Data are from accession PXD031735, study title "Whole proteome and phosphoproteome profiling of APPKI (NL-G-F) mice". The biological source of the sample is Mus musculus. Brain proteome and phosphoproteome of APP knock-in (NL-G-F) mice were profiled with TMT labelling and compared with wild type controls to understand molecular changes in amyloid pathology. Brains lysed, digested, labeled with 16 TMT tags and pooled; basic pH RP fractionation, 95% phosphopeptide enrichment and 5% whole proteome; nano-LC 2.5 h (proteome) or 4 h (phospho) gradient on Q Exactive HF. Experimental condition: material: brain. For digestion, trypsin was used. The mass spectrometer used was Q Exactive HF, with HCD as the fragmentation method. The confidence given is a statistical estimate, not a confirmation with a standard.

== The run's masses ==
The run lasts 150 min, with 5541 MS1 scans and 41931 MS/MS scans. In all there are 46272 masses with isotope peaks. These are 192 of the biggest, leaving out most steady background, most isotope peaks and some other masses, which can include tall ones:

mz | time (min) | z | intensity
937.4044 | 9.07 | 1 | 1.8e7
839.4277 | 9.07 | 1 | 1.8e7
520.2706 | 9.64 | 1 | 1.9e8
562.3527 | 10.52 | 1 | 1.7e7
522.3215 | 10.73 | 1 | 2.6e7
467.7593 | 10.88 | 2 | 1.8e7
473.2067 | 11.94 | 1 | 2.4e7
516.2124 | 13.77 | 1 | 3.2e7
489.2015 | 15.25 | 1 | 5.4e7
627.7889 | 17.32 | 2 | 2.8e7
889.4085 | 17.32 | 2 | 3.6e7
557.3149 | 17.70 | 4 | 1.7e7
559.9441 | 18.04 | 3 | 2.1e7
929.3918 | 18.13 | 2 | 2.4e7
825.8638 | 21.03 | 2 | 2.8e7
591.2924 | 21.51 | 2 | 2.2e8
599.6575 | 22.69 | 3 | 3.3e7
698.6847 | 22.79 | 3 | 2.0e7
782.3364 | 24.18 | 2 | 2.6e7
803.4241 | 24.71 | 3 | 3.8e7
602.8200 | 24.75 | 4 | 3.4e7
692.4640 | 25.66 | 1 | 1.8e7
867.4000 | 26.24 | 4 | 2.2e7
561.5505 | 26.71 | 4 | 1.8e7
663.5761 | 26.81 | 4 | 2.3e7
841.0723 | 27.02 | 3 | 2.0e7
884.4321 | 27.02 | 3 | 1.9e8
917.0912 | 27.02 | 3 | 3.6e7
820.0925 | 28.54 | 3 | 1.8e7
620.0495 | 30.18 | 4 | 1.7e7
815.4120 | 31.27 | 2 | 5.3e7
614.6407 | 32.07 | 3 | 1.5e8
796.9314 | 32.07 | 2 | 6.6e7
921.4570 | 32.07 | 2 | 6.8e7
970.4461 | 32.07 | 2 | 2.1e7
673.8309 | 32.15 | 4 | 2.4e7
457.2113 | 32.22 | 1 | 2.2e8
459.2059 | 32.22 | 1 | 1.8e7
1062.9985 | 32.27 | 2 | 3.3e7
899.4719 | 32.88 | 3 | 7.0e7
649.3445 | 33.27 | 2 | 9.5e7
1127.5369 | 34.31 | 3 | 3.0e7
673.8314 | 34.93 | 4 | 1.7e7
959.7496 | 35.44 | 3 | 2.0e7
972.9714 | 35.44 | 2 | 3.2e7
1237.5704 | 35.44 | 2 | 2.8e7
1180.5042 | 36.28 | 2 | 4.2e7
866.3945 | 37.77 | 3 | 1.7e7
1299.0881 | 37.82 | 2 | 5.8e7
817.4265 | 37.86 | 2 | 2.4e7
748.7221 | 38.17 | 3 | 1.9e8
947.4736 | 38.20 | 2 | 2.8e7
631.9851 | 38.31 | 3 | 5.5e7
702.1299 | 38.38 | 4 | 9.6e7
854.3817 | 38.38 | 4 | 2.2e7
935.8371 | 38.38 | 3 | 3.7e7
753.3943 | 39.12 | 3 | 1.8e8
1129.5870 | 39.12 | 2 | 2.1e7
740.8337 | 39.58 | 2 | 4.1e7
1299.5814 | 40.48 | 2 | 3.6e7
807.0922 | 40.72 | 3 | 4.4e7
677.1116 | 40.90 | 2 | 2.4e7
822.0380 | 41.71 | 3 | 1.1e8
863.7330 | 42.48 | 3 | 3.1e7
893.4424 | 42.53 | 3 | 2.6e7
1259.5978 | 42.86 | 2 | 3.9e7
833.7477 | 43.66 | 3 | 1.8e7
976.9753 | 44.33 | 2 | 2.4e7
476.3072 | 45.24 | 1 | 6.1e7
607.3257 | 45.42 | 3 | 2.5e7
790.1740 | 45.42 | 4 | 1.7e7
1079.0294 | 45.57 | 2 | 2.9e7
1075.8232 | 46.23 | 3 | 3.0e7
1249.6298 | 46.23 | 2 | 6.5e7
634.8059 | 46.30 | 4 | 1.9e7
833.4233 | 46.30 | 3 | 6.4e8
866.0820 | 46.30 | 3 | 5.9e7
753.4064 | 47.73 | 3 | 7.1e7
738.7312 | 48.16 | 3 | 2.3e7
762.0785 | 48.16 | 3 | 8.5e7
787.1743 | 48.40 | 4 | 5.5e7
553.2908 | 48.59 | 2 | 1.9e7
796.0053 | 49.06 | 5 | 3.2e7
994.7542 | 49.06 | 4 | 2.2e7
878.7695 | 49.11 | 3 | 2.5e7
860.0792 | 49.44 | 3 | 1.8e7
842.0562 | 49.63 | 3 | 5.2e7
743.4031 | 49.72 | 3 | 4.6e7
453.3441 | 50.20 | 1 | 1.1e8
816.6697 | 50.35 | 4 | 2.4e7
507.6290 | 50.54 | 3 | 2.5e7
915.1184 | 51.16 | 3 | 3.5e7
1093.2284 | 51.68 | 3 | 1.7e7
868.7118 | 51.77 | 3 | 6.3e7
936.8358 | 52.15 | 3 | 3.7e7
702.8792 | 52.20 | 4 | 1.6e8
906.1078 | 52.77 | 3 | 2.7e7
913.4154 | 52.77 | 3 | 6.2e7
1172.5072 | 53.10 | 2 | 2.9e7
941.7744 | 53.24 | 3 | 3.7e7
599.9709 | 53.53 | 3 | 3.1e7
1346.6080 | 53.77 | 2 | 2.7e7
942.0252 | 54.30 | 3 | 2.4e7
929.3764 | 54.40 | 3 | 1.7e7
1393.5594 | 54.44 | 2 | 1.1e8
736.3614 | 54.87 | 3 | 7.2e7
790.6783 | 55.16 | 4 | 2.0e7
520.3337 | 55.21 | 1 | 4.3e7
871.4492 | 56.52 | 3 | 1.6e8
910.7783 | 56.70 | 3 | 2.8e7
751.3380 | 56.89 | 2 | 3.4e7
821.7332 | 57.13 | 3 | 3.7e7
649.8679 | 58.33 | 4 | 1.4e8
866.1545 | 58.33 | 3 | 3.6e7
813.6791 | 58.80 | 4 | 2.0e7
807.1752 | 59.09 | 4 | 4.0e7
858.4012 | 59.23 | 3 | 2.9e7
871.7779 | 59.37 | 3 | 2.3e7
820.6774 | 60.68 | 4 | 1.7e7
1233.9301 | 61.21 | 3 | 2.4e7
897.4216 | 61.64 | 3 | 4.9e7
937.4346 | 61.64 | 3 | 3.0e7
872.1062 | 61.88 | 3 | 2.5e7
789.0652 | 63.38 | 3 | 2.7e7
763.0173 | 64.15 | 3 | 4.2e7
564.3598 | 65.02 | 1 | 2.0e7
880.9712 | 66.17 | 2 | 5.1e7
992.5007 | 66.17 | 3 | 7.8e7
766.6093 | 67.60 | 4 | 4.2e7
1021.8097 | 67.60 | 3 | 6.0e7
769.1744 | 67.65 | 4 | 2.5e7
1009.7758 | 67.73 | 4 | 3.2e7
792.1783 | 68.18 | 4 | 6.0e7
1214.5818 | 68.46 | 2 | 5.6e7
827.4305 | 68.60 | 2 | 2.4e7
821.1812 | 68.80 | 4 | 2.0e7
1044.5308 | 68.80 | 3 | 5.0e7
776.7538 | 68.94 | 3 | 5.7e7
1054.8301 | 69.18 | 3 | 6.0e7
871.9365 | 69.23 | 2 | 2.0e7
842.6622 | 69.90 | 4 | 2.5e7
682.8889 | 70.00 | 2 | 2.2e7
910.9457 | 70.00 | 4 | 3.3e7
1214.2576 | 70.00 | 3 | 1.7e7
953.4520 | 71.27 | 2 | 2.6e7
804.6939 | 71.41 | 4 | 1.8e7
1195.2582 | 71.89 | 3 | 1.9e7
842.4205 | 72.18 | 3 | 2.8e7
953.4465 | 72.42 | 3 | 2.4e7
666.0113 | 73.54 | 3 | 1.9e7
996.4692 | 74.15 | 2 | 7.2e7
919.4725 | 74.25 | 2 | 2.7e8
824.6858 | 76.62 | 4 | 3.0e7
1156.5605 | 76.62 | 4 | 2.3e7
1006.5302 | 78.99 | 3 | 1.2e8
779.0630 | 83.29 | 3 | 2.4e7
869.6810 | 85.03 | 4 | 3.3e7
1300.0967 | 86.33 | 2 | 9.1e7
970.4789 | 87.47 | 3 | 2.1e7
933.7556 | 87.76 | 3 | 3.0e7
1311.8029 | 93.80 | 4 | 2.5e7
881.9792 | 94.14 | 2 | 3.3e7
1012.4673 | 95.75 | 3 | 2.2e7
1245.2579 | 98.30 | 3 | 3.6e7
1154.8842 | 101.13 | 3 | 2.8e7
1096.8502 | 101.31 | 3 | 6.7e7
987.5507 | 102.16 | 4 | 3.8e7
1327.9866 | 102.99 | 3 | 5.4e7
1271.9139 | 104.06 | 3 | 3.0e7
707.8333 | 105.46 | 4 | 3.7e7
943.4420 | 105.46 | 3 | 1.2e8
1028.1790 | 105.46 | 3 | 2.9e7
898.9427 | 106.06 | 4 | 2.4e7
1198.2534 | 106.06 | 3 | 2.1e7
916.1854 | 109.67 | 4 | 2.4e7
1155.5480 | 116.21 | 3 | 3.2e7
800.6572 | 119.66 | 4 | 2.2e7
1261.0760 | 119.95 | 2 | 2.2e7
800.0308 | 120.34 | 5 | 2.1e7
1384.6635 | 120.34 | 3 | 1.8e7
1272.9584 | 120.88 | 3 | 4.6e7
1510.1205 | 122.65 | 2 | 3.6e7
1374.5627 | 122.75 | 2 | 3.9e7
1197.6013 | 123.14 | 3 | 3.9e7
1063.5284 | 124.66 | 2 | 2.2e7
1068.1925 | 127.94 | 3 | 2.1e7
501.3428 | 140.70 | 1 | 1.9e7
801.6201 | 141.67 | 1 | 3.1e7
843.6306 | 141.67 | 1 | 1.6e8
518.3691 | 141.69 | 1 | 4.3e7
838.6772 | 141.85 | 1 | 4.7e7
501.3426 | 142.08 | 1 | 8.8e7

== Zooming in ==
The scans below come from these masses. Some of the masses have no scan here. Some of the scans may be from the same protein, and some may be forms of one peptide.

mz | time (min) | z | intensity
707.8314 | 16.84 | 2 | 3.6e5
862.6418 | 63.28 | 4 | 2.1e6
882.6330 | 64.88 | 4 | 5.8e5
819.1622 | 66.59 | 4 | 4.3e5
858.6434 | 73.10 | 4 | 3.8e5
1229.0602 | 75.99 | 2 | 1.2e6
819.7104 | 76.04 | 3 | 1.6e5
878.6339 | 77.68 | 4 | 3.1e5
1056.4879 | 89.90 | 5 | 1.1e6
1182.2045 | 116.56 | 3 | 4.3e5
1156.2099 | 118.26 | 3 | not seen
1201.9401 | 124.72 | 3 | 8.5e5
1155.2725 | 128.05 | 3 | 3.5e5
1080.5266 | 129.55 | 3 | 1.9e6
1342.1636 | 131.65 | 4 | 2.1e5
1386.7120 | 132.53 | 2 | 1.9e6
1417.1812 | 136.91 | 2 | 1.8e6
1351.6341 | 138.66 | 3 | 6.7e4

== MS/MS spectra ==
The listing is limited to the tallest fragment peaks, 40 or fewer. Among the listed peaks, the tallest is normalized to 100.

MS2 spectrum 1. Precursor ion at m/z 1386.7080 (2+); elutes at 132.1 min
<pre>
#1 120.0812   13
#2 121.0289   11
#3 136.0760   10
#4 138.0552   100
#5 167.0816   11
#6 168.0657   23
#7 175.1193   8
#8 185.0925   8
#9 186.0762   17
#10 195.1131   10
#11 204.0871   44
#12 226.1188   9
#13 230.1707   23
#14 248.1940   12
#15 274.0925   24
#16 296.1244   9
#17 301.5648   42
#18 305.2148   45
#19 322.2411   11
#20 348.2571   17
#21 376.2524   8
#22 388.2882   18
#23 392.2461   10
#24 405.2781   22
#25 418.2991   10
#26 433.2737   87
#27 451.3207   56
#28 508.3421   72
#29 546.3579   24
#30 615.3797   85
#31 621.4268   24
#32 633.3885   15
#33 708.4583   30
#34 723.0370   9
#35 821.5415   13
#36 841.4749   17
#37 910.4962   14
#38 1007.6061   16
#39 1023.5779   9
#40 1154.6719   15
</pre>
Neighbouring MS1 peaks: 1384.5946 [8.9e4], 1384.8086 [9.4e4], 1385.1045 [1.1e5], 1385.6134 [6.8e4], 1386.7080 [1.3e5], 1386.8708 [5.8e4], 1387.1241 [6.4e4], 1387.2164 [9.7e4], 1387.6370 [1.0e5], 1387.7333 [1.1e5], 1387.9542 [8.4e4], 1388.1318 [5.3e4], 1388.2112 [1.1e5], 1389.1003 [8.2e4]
Best match: [TMTpro]-QLS[Phospho]PES[Phospho]LGTLQFGELSLGK[TMTpro] (55%) or [TMTpro]-QLS[Phospho]PESLGT[Phospho]LQFGELSLGK[TMTpro] (35%) or [TMTpro]-QLSPES[Phospho]LGT[Phospho]LQFGELSLGK[TMTpro] (10%)
Localization is not certain.
From: Microtubule-associated protein 1A (Map1a, Q9QYR6)
Ions assigned under the best match: 120.0812 [immonium F], 305.2148 [cleaved tag], 405.2781 [a1], 433.2737 [b1], 451.3207 [y1], 508.3421 [y2], 546.3579 [b2], 615.3797 [b3-H3PO4], 621.4268 [y3], 708.4583 [y4], 821.5415 [y5], 841.4749 [b5-H3PO4], 1007.6061 [y7], 1154.6719 [y8]

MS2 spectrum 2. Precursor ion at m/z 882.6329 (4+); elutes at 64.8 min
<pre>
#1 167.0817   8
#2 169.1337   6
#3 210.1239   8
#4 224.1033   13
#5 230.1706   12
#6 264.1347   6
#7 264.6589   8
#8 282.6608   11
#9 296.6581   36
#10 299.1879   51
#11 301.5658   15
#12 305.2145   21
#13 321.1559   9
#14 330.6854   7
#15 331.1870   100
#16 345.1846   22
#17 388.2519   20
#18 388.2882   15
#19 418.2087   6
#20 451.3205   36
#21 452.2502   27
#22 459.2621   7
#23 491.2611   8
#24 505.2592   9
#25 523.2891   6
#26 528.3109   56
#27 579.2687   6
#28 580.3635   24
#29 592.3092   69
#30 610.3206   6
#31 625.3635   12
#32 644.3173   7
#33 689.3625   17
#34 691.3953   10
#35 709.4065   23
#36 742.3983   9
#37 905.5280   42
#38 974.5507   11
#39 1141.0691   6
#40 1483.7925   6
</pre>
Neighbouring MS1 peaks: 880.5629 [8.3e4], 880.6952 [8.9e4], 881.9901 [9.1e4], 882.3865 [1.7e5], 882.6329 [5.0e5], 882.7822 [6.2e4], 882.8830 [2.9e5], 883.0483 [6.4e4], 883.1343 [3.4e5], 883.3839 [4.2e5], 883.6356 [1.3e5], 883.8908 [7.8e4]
Best match: [TMTpro]-M[Oxidation]AS[Phospho]PPPS[Phospho]GPPSAAHT[Phospho]PFHQS[Phospho]PVEEK[TMTpro] (45%) or [TMTpro]-M[Oxidation]AS[Phospho]PPPSGPPS[Phospho]AAHT[Phospho]PFHQS[Phospho]PVEEK[TMTpro] (35%) or [TMTpro]-M[Oxidation]AS[Phospho]PPPS[Phospho]GPPS[Phospho]AAHTPFHQS[Phospho]PVEEK[TMTpro] (10%)
Localization is not certain.
From: Microtubule-associated protein 1A (Map1a, Q9QYR6)
Ions assigned under the best match: 305.2145 [cleaved tag], 451.3205 [y1], 452.2502 [b1], 523.2891 [b2], 580.3635 [y2], 592.3092 [b3-H3PO4], 689.3625 [b4-H3PO4], 691.3953 [y3-H2O], 709.4065 [y3], 742.3983 [y10-H3PO4^2], 905.5280 [y5], 974.5507 [y6-H3PO4], 1483.7925 [y10-H3PO4]

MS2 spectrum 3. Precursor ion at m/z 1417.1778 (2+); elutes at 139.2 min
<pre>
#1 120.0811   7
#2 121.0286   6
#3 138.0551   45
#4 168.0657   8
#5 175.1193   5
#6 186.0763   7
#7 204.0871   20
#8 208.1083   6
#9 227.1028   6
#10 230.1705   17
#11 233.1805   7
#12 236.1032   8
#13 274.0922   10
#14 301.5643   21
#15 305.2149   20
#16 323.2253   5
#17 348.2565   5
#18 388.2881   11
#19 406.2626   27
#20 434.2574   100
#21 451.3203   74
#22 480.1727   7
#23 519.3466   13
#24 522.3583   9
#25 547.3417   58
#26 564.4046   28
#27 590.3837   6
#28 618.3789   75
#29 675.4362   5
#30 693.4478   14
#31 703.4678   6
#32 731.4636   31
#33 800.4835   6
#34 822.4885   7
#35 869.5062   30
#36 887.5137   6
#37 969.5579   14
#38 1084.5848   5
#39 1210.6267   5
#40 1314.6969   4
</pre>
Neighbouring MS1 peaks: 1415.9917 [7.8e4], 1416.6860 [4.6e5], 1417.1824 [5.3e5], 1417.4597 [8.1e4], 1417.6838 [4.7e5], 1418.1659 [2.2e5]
Best match: [TMTpro]-ELALSS[Phospho]PEDLT[Phospho]QDFEELK[TMTpro] at M+1 (50%) or [TMTpro]-ELALS[Phospho]SPEDLT[Phospho]QDFEELK[TMTpro] at M+1 (25%) or [TMTpro]-ELALS[Phospho]S[Phospho]PEDLTQDFEELK[TMTpro] at M+1 (15%)
Localization is not certain.
From: Microtubule-associated protein 1A (Map1a, Q9QYR6)
Ions assigned under the best match: 120.0811 [immonium F], 227.1028 [PE internal], 305.2149 [cleaved tag], 406.2626 [a1], 434.2574 [b1], 451.3203 [y1], 519.3466 [a2], 547.3417 [b2], 564.4046 [y2], 590.3837 [a3], 618.3789 [b3], 675.4362 [y3-H2O], 693.4478 [y3], 703.4678 [a4], 731.4636 [b4], 800.4835 [b5-H2O], 822.4885 [y4], 887.5137 [b6-H3PO4], 969.5579 [y5], 1084.5848 [y6]

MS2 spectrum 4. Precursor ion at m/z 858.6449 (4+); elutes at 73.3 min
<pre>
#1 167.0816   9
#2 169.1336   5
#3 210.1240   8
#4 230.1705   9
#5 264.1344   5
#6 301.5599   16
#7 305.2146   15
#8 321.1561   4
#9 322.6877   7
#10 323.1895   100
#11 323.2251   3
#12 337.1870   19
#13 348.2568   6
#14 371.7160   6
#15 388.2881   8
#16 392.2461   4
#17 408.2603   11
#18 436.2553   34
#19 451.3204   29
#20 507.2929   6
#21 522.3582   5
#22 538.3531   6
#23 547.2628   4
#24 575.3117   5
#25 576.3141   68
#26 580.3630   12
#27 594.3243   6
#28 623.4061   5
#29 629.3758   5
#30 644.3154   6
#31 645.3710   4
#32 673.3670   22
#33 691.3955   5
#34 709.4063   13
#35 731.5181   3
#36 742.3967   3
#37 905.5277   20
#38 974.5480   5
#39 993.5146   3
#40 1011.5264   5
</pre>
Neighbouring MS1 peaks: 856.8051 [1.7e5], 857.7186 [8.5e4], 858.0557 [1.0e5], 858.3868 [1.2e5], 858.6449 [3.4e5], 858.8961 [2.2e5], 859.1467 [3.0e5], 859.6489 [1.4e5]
Best match: [TMTpro]-MAS[Phospho]PPPSGPPSAAHT[Phospho]PFHQS[Phospho]PVEEK[TMTpro] (60%) or [TMTpro]-MAS[Phospho]PPPSGPPS[Phospho]AAHTPFHQS[Phospho]PVEEK[TMTpro] (15%) or [TMTpro]-MASPPPS[Phospho]GPPSAAHT[Phospho]PFHQS[Phospho]PVEEK[TMTpro] (5%)
Localization is not certain.
From: Microtubule-associated protein 1A (Map1a, Q9QYR6)
Ions assigned under the best match: 305.2146 [cleaved tag], 408.2603 [a1], 436.2553 [b1], 451.3204 [y1], 507.2929 [b2], 576.3141 [b3-H3PO4], 580.3630 [y2], 673.3670 [b4-H3PO4], 691.3955 [y3-H2O], 709.4063 [y3], 742.3967 [y10-H3PO4^2], 905.5277 [y5], 974.5480 [y6-H3PO4], 1011.5264 [b8-H3PO4]

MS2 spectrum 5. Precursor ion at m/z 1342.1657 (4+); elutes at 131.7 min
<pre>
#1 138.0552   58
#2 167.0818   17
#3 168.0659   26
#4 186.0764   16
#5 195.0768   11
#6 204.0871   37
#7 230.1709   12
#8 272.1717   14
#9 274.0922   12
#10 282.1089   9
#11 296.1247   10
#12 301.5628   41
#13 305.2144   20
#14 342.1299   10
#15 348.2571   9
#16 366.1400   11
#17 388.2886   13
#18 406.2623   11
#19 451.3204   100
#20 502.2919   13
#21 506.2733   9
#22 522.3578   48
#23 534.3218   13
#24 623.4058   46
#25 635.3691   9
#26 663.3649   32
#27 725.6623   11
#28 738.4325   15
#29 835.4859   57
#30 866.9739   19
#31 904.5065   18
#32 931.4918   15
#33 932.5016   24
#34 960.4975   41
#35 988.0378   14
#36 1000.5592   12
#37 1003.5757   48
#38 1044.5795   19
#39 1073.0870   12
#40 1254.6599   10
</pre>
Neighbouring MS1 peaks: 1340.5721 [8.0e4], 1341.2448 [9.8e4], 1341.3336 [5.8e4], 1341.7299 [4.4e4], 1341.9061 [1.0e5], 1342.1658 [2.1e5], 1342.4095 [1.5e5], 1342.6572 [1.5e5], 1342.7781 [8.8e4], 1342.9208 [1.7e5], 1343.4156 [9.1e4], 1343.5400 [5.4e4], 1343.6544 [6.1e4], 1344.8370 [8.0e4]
Best match: [TMTpro]-TQEPAEPQK[TMTpro]DELLGFTDQSFS[Phospho]PEDAESLSVLSVVS[Phospho]PDTAK[TMTpro] at M+1 (50%) or [TMTpro]-TQEPAEPQK[TMTpro]DELLGFTDQS[Phospho]FSPEDAESLSVLSVVS[Phospho]PDTAK[TMTpro] at M+1 (10%) or [TMTpro]-TQEPAEPQK[TMTpro]DELLGFTDQSFSPEDAESLS[Phospho]VLSVVS[Phospho]PDTAK[TMTpro] at M+1 (10%) or [TMTpro]-TQEPAEPQK[TMTpro]DELLGFTDQSFSPEDAES[Phospho]LSVLSVVS[Phospho]PDTAK[TMTpro] at M+1 (10%)
Localization is not certain.
From: Microtubule-associated protein 1A (Map1a, Q9QYR6), if the peptide is right
Ions assigned under the best match: 305.2144 [cleaved tag], 342.1299 [PED internal], 366.1400 [VVS[Phospho] internal], 406.2623 [b1], 451.3204 [y1], 502.2919 [y7-H3PO4^2], 522.3578 [y2], 534.3218 [b2], 623.4058 [y3], 635.3691 [a3], 663.3649 [b3], 738.4325 [y4], 835.4859 [y5], 866.9739 [b10^2], 904.5065 [y6-H3PO4], 931.4918 [b11^2], 932.5016 [a6], 960.4975 [b6], 988.0378 [b12^2], 1003.5757 [y7-H3PO4], 1044.5795 [b13^2], 1073.0870 [b14^2], 1254.6599 [b17^2]

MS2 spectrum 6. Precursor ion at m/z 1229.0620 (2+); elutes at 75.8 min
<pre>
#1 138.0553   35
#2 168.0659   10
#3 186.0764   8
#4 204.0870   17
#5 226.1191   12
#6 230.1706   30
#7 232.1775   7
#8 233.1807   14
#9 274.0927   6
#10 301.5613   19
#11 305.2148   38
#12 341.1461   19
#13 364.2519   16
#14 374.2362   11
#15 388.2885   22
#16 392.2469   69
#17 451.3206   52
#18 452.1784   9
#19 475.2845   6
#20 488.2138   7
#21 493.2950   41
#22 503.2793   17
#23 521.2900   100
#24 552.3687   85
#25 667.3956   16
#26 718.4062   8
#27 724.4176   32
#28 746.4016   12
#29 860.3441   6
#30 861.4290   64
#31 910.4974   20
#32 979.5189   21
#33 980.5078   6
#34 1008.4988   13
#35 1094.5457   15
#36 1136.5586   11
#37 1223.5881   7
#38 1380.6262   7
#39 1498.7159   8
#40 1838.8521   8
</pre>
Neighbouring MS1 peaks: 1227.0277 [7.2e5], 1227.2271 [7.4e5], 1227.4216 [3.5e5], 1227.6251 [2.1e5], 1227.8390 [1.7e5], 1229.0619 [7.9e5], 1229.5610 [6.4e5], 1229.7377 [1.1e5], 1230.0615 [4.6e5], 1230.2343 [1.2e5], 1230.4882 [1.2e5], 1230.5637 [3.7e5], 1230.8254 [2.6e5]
Best match: [TMTpro]-SEPQDFQEDS[Phospho]WGDTK[TMTpro] (99%)
From: Microtubule-associated protein 1A (Map1a, Q9QYR6)
Ions assigned: 226.1191 [PQ internal], 305.2148 [cleaved tag], 341.1461 [PQD internal], 364.2519 [a1], 392.2469 [b1], 451.3206 [y1], 488.2138 [PQDF internal], 493.2950 [a2], 503.2793 [b2-H2O], 521.2900 [b2], 552.3687 [y2], 667.3956 [y3], 718.4062 [a4], 724.4176 [y4], 746.4016 [b4], 861.4290 [b5], 910.4974 [y5], 979.5189 [y6-H3PO4], 980.5078 [a6], 1008.4988 [b6], 1094.5457 [y7-H3PO4], 1136.5586 [b7], 1223.5881 [y8-H3PO4], 1380.6262 [b9], 1498.7159 [y10-H3PO4], 1838.8521 [y13-H3PO4]

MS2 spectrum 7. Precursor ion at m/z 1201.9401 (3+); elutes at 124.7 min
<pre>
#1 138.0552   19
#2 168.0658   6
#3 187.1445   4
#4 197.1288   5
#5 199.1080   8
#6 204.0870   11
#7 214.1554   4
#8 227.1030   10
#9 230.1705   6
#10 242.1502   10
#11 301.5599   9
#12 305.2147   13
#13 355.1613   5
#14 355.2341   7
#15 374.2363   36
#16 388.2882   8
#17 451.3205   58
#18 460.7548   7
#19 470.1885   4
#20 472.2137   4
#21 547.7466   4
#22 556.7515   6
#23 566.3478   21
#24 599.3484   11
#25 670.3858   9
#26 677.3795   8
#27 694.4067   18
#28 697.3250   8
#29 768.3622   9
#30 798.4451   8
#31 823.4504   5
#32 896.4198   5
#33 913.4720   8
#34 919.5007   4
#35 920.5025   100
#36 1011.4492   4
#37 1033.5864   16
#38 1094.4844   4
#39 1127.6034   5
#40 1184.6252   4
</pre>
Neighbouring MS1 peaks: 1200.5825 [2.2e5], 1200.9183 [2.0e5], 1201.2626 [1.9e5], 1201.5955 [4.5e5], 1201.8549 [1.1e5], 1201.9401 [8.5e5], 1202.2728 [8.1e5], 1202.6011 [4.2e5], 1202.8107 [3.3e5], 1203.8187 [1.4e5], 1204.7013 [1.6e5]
Best match: [+304.2071]-S[+79.9663]PQAQDTLGSLAGGQTGC[+58.0055]TIQLLPEQDK[+304.2071] at M+1 (90%)
From: Microtubule-associated protein 1A (Map1a, Q9QYR6)
Ions assigned: 199.1080 [PE-CO internal], 214.1554 [IQ-CO internal], 227.1030 [PE internal], 242.1502 [IQ internal], 305.2147 [cleaved tag], 355.1613 [PEQ internal], 355.2341 [IQL internal], 451.3205 [y1], 460.7548 [y5^2], 470.1885 [PEQD internal], 472.2137 [b1], 566.3478 [y2], 599.3484 [b3-H3PO4], 670.3858 [b4-H3PO4], 677.3795 [y3-NH3], 694.4067 [y3], 697.3250 [b3], 768.3622 [b4], 798.4451 [b5-H3PO4], 823.4504 [y4], 896.4198 [b5], 913.4720 [b6-H3PO4], 920.5025 [y5], 1011.4492 [b6], 1033.5864 [y6], 1094.4844 [b7-H2O], 1127.6034 [b8-H3PO4], 1184.6252 [b9-H3PO4]

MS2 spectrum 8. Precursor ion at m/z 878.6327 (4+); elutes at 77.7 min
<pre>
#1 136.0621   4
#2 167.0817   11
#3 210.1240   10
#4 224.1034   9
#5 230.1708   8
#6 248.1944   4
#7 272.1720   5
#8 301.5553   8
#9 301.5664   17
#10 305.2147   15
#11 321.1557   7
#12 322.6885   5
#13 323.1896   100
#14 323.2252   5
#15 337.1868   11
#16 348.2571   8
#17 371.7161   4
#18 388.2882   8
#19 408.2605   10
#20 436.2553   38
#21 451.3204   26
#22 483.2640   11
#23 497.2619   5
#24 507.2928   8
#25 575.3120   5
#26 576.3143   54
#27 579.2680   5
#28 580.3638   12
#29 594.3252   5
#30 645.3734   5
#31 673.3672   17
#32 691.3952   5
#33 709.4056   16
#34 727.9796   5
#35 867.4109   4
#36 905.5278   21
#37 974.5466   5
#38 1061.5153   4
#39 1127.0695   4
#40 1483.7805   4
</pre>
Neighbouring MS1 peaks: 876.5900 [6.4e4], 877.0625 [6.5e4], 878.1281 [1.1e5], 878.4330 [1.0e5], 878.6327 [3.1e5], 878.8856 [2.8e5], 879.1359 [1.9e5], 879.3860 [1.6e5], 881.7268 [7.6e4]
Best match: [TMTpro]-MAS[Phospho]PPPSGPPS[Phospho]AAHT[Phospho]PFHQS[Phospho]PVEEK[TMTpro] (40%) or [TMTpro]-MAS[Phospho]PPPS[Phospho]GPPSAAHT[Phospho]PFHQS[Phospho]PVEEK[TMTpro] (35%) or [TMTpro]-MAS[Phospho]PPPS[Phospho]GPPS[Phospho]AAHTPFHQS[Phospho]PVEEK[TMTpro] (10%)
Localization is not certain.
From: Microtubule-associated protein 1A (Map1a, Q9QYR6)
Ions assigned under the best match: 305.2147 [cleaved tag], 408.2605 [a1], 436.2553 [b1], 451.3204 [y1], 507.2928 [b2], 576.3143 [b3-H3PO4], 580.3638 [y2], 673.3672 [b4-H3PO4], 691.3952 [y3-H2O], 709.4056 [y3], 905.5278 [y5], 974.5466 [y6-H3PO4], 1483.7805 [y10-H3PO4]

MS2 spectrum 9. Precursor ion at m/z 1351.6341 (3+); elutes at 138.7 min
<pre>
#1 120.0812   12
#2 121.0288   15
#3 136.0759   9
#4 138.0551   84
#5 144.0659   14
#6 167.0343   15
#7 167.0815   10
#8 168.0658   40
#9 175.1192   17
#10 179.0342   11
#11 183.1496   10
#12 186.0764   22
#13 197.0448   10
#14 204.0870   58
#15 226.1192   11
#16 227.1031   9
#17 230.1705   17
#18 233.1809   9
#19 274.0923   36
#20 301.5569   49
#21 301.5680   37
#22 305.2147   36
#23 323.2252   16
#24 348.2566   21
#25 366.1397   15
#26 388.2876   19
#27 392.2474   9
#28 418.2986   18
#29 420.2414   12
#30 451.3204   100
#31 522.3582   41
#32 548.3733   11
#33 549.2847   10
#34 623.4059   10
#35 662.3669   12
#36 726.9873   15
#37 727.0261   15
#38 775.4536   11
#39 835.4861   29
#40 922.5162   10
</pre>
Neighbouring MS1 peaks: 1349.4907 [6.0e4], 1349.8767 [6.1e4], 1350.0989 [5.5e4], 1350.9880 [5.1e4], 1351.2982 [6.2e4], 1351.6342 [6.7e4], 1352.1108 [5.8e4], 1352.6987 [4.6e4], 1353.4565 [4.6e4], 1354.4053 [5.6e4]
Best match: [TMTpro]-DELLGFT[Phospho]DQSFSPEDAESLSVLS[Phospho]VVSPDTAK[TMTpro] at M+1 (10%) or [TMTpro]-DELLGFT[Phospho]DQSFS[Phospho]PEDAESLSVLSVVSPDTAK[TMTpro] at M+1 (10%) or [TMTpro]-DELLGFTDQSFS[Phospho]PEDAESLSVLS[Phospho]VVSPDTAK[TMTpro] at M+1 (10%) or [TMTpro]-DELLGFT[Phospho]DQSFSPEDAESLSVLSVVS[Phospho]PDTAK[TMTpro] at M+1 (5%)
Localization is not certain.
From: Microtubule-associated protein 1A (Map1a, Q9QYR6), if the peptide is right
Ions assigned under the best match: 120.0812 [immonium F], 305.2147 [cleaved tag], 392.2474 [a1], 420.2414 [b1], 451.3204 [y1], 522.3582 [y2], 549.2847 [b2], 623.4059 [y3], 662.3669 [b3], 775.4536 [b4], 835.4861 [y5], 922.5162 [y6]

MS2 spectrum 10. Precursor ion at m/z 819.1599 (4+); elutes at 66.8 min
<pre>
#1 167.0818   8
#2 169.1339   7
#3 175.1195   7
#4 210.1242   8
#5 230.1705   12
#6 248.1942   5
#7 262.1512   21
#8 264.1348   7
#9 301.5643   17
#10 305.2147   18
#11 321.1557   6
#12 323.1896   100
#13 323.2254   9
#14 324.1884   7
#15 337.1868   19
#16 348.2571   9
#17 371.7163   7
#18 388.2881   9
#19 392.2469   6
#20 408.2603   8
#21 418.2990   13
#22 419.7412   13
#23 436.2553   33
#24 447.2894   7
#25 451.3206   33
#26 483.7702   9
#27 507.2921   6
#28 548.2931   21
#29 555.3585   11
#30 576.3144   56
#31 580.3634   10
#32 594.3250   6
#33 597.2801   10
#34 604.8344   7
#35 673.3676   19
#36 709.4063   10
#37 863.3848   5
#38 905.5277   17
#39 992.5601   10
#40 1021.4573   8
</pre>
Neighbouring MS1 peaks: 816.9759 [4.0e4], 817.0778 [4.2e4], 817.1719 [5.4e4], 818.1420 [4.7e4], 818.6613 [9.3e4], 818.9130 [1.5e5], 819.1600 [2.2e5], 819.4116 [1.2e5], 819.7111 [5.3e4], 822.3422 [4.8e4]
Best match: [TMTpro]-MAS[Phospho]PPPSGPPSAAHTPFHQSPVEEK[TMTpro] at M+2 (65%) or [TMTpro]-MASPPPSGPPSAAHT[Phospho]PFHQSPVEEK[TMTpro] at M+2 (15%)
Localization is not certain.
From: Microtubule-associated protein 1A (Map1a, Q9QYR6), if the peptide is right
Ions assigned under the best match: 305.2147 [cleaved tag], 408.2603 [a1], 436.2553 [b1], 451.3206 [y1], 507.2921 [b2], 576.3144 [b3-H3PO4], 580.3634 [y2], 597.2801 [PFHQS internal], 673.3676 [b4-H3PO4], 709.4063 [y3], 905.5277 [y5], 992.5601 [y6]

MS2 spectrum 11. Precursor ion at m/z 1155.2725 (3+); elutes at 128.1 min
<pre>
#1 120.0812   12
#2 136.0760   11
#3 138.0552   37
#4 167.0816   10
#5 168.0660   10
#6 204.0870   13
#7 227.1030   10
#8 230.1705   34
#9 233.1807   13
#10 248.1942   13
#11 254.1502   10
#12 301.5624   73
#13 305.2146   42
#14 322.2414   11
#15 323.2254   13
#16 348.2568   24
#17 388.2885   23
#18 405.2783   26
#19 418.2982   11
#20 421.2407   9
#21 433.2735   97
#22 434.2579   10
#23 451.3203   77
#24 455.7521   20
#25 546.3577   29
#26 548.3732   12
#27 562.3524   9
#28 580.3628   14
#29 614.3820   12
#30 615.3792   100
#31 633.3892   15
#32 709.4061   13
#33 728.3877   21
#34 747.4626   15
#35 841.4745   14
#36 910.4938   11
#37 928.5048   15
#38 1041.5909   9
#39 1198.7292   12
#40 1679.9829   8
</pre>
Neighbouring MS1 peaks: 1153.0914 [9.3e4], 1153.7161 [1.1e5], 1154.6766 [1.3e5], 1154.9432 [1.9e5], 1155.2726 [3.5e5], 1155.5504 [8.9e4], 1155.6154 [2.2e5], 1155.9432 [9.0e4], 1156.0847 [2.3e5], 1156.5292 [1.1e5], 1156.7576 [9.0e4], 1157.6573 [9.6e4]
Best match: [TMTpro]-QLS[Phospho]PESLGTLQFGELS[Phospho]LGK[TMTpro]EEK[TMTpro] at M+1 (80%) or [TMTpro]-QLSPES[Phospho]LGTLQFGELS[Phospho]LGK[TMTpro]EEK[TMTpro] at M+1 (15%)
Localization is not certain.
From: Microtubule-associated protein 1A (Map1a, Q9QYR6)
Ions assigned under the best match: 120.0812 [immonium F], 227.1030 [PE internal], 305.2146 [cleaved tag], 405.2783 [a1], 433.2735 [b1], 451.3203 [y1], 546.3577 [b2], 562.3524 [y2-H2O], 580.3628 [y2], 615.3792 [b3-H3PO4], 709.4061 [y3], 747.4626 [y8-H3PO4^2], 841.4745 [b5-H3PO4], 928.5048 [b6-H3PO4], 1041.5909 [b7-H3PO4], 1198.7292 [y5], 1679.9829 [y10-H3PO4]

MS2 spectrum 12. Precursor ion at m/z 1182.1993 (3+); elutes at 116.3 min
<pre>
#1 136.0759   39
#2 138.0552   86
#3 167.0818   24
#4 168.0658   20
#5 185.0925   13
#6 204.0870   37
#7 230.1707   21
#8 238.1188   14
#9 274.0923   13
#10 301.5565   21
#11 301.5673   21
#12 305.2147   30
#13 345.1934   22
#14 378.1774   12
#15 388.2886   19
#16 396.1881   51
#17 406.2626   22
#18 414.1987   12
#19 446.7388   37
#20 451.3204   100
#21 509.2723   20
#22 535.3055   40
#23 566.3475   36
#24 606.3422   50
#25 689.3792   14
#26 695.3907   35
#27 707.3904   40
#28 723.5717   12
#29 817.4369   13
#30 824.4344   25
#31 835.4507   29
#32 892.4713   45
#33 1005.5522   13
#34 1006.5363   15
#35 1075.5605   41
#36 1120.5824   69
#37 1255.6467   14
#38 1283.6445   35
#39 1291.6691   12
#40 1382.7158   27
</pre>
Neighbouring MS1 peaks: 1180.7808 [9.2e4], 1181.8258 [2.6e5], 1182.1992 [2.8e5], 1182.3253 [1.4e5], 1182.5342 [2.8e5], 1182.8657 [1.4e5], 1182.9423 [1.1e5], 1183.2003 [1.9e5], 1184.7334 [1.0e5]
Best match: [TMTpro]-TEATQGLDYVPS[Phospho]AGTIS[Phospho]PTSS[Phospho]LEEDK[TMTpro] (45%) or [TMTpro]-TEATQGLDYVPSAGT[Phospho]IS[Phospho]PTSS[Phospho]LEEDK[TMTpro] (25%) or [TMTpro]-TEATQGLDYVPS[Phospho]AGT[Phospho]ISPTSS[Phospho]LEEDK[TMTpro] (5%)
Localization is not certain.
From: Microtubule-associated protein 1A (Map1a, Q9QYR6), if the peptide is right
Ions assigned under the best match: 136.0759 [immonium Y], 305.2147 [cleaved tag], 406.2626 [b1], 414.1987 [QGLD internal], 451.3204 [y1], 535.3055 [b2], 566.3475 [y2], 606.3422 [b3], 689.3792 [b4-H2O], 695.3907 [y3], 707.3904 [b4], 817.4369 [b5-H2O], 824.4344 [y4], 835.4507 [b5], 892.4713 [b6], 1005.5522 [b7], 1006.5363 [y6-H3PO4], 1120.5824 [b8], 1255.6467 [a9], 1283.6445 [b9], 1291.6691 [y9-H3PO4], 1382.7158 [b10]

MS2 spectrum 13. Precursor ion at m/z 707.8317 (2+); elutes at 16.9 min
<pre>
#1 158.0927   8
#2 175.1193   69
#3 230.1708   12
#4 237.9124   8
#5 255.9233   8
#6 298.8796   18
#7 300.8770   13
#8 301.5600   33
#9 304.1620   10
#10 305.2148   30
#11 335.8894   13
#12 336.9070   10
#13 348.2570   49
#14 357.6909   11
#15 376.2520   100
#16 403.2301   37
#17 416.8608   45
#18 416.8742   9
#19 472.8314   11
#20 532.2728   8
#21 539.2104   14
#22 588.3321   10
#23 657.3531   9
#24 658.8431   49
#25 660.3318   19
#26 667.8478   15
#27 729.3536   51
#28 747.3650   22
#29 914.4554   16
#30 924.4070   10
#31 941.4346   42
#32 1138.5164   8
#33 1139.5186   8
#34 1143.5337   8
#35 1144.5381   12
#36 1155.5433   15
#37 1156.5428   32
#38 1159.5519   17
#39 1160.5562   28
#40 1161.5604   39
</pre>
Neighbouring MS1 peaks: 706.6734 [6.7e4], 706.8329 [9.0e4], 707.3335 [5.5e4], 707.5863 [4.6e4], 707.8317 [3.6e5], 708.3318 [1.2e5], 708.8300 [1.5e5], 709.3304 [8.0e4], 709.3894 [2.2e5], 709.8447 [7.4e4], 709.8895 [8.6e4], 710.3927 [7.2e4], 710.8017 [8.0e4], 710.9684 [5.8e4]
Best match: [TMTpro]-APDS[Phospho]GAEVER (99%)
From: Microtubule-associated protein 1A (Map1a, Q9QYR6)
Ions assigned: 158.0927 [y1-NH3], 175.1193 [y1], 304.1620 [y2], 305.2148 [cleaved tag], 348.2570 [a1], 376.2520 [b1], 403.2301 [y3], 532.2728 [y4], 588.3321 [b3], 657.3531 [b4-H3PO4], 658.8431 [prec-H3PO4^2], 660.3318 [y6], 729.3536 [y7-H3PO4], 914.4554 [b7-H3PO4], 941.4346 [y9-H3PO4]

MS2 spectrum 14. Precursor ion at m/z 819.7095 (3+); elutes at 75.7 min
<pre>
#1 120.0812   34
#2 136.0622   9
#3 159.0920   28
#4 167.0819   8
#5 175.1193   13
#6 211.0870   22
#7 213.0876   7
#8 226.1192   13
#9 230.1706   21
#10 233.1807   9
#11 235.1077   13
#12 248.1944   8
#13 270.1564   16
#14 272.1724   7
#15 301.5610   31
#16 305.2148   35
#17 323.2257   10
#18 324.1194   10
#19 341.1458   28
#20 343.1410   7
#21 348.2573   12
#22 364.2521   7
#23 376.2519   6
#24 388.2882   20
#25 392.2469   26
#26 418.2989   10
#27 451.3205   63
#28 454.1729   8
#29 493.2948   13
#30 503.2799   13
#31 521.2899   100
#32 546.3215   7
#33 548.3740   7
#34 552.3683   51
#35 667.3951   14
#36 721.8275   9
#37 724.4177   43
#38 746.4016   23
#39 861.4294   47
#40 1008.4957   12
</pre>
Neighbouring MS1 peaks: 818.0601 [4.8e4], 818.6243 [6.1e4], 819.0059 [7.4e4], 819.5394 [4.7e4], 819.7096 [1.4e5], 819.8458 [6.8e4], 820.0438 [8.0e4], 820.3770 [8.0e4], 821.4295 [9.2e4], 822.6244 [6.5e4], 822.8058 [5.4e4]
Same neutral mass as scan 6, at another charge and at about the same time. Shared peaks include scan 6's b2, b4, b5, b6, y1, y2, y3 and y4.
Best match: [TMTpro]-SEPQDFQEDS[Phospho]WGDTK[TMTpro] (99%)
From: Microtubule-associated protein 1A (Map1a, Q9QYR6)
Ions assigned: 120.0812 [immonium F], 159.0920 [immonium W], 226.1192 [PQ internal], 305.2148 [cleaved tag], 341.1458 [PQD internal], 364.2521 [a1], 392.2469 [b1], 451.3205 [y1], 493.2948 [a2], 503.2799 [b2-H2O], 521.2899 [b2], 552.3683 [y2], 667.3951 [y3], 724.4177 [y4], 746.4016 [b4], 861.4294 [b5], 1008.4957 [b6]

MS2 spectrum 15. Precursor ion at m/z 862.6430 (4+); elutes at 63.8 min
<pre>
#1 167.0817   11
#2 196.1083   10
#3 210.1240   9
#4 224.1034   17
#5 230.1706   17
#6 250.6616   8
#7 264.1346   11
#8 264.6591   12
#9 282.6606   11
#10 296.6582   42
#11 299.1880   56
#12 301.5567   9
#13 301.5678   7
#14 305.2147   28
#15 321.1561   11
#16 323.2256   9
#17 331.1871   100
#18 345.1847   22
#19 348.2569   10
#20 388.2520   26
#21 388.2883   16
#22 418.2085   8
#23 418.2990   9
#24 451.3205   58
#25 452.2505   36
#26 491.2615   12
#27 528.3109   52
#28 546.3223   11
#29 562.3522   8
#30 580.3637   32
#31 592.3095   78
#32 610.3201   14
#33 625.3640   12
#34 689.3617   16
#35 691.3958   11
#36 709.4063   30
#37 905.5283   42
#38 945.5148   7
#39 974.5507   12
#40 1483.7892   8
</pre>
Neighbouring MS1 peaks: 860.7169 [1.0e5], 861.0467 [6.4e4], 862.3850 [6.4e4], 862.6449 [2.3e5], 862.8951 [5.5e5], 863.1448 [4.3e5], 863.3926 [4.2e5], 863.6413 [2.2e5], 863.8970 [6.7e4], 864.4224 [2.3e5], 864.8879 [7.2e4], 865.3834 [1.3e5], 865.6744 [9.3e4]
Best match: [TMTpro]-M[Oxidation]AS[Phospho]PPPSGPPSAAHT[Phospho]PFHQS[Phospho]PVEEK[TMTpro] (50%) or [TMTpro]-M[Oxidation]AS[Phospho]PPPS[Phospho]GPPSAAHTPFHQS[Phospho]PVEEK[TMTpro] (15%) or [TMTpro]-M[Oxidation]AS[Phospho]PPPSGPPS[Phospho]AAHTPFHQS[Phospho]PVEEK[TMTpro] (10%)
Localization is not certain.
From: Microtubule-associated protein 1A (Map1a, Q9QYR6), if the peptide is right
Ions assigned under the best match: 305.2147 [cleaved tag], 451.3205 [y1], 452.2505 [b1], 562.3522 [y2-H2O], 580.3637 [y2], 592.3095 [b3-H3PO4], 689.3617 [b4-H3PO4], 691.3958 [y3-H2O], 709.4063 [y3], 905.5283 [y5], 974.5507 [y6-H3PO4], 1483.7892 [y10-H3PO4]

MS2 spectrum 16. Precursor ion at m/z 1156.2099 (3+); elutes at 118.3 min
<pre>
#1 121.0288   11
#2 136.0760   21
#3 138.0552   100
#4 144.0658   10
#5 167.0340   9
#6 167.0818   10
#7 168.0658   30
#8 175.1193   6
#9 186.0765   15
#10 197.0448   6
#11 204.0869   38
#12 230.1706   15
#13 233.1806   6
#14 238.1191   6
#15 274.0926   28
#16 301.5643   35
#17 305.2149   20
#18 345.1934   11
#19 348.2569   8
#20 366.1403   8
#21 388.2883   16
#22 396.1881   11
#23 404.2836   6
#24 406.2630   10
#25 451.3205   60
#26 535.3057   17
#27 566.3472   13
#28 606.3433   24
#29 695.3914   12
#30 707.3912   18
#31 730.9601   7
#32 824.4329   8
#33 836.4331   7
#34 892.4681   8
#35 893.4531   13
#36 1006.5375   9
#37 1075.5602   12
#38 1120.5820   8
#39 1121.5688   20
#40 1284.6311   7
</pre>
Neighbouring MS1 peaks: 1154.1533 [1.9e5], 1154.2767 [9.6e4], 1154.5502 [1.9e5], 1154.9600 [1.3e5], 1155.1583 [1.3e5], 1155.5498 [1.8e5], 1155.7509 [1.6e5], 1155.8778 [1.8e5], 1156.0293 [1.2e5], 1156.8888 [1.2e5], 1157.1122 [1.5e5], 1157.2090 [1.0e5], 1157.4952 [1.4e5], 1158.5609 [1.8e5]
Best match: [TMTpro]-TEATQ[Deamidated]GLDY[Phospho]VPS[Phospho]AGTISPTSSLEEDK[TMTpro] at M+1 (90%)
From: Microtubule-associated protein 1A (Map1a, Q9QYR6)
Ions assigned: 136.0760 [immonium Y], 305.2149 [cleaved tag], 406.2630 [b1], 451.3205 [y1], 535.3057 [b2], 566.3472 [y2], 606.3433 [b3], 695.3914 [y3], 707.3912 [b4], 824.4329 [y4], 836.4331 [b5], 893.4531 [b6], 1006.5375 [b7], 1121.5688 [b8]

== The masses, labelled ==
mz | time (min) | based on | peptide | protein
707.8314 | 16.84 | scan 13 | [TMTpro]-APDS[Phospho]GAEVER | Map1a
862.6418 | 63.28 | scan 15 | [TMTpro]-M[Oxidation]AS[Phospho]PPPSGPPSAAHT[Phospho]PFHQS[Phospho]PVEEK[TMTpro] (uncertain) | Map1a, if the peptide is right
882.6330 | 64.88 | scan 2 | [TMTpro]-M[Oxidation]AS[Phospho]PPPS[Phospho]GPPSAAHT[Phospho]PFHQS[Phospho]PVEEK[TMTpro] (site uncertain) | Map1a
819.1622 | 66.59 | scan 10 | [TMTpro]-MAS[Phospho]PPPSGPPSAAHTPFHQSPVEEK[TMTpro] at M+2 (uncertain) | Map1a, if the peptide is right
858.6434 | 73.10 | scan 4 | [TMTpro]-MAS[Phospho]PPPSGPPSAAHT[Phospho]PFHQS[Phospho]PVEEK[TMTpro] (site uncertain) | Map1a
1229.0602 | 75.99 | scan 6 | [TMTpro]-SEPQDFQEDS[Phospho]WGDTK[TMTpro] | Map1a
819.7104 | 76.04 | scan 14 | [TMTpro]-SEPQDFQEDS[Phospho]WGDTK[TMTpro] | Map1a
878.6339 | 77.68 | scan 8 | [TMTpro]-MAS[Phospho]PPPSGPPS[Phospho]AAHT[Phospho]PFHQS[Phospho]PVEEK[TMTpro] (site uncertain) | Map1a
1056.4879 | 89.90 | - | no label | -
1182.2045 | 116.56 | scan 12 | [TMTpro]-TEATQGLDYVPS[Phospho]AGTIS[Phospho]PTSS[Phospho]LEEDK[TMTpro] (only a guess) | Map1a, if the peptide is right
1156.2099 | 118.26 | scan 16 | [TMTpro]-TEATQ[Deamidated]GLDY[Phospho]VPS[Phospho]AGTISPTSSLEEDK[TMTpro] at M+1 | Map1a
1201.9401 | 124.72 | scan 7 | [+304.2071]-S[+79.9663]PQAQDTLGSLAGGQTGC[+58.0055]TIQLLPEQDK[+304.2071] at M+1 | Map1a
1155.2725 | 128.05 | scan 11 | [TMTpro]-QLS[Phospho]PESLGTLQFGELS[Phospho]LGK[TMTpro]EEK[TMTpro] at M+1 (site uncertain) | Map1a
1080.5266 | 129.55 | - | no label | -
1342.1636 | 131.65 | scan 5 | [TMTpro]-TQEPAEPQK[TMTpro]DELLGFTDQSFS[Phospho]PEDAESLSVLSVVS[Phospho]PDTAK[TMTpro] at M+1 (uncertain) | Map1a, if the peptide is right
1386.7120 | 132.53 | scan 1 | [TMTpro]-QLS[Phospho]PES[Phospho]LGTLQFGELSLGK[TMTpro] (site uncertain) | Map1a
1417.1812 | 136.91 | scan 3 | [TMTpro]-ELALSS[Phospho]PEDLT[Phospho]QDFEELK[TMTpro] at M+1 (site uncertain) | Map1a
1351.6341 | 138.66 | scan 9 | [TMTpro]-DELLGFT[Phospho]DQSFSPEDAESLSVLS[Phospho]VVSPDTAK[TMTpro] at M+1 (only a guess) | Map1a, if the peptide is right

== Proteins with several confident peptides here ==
- Scans 1, 2, 3, 4, 6, 7, 8, 11, 13, 14 and 16: 8 peptides of Microtubule-associated protein 1A (Map1a, Q9QYR6). These scans cover residues 522-539, 608-617, 879-904, 989-1028, 1062-1089 and 1203-1224 of its 2776 residues. Scans 5, 9, 10, 12 and 15 may belong here too.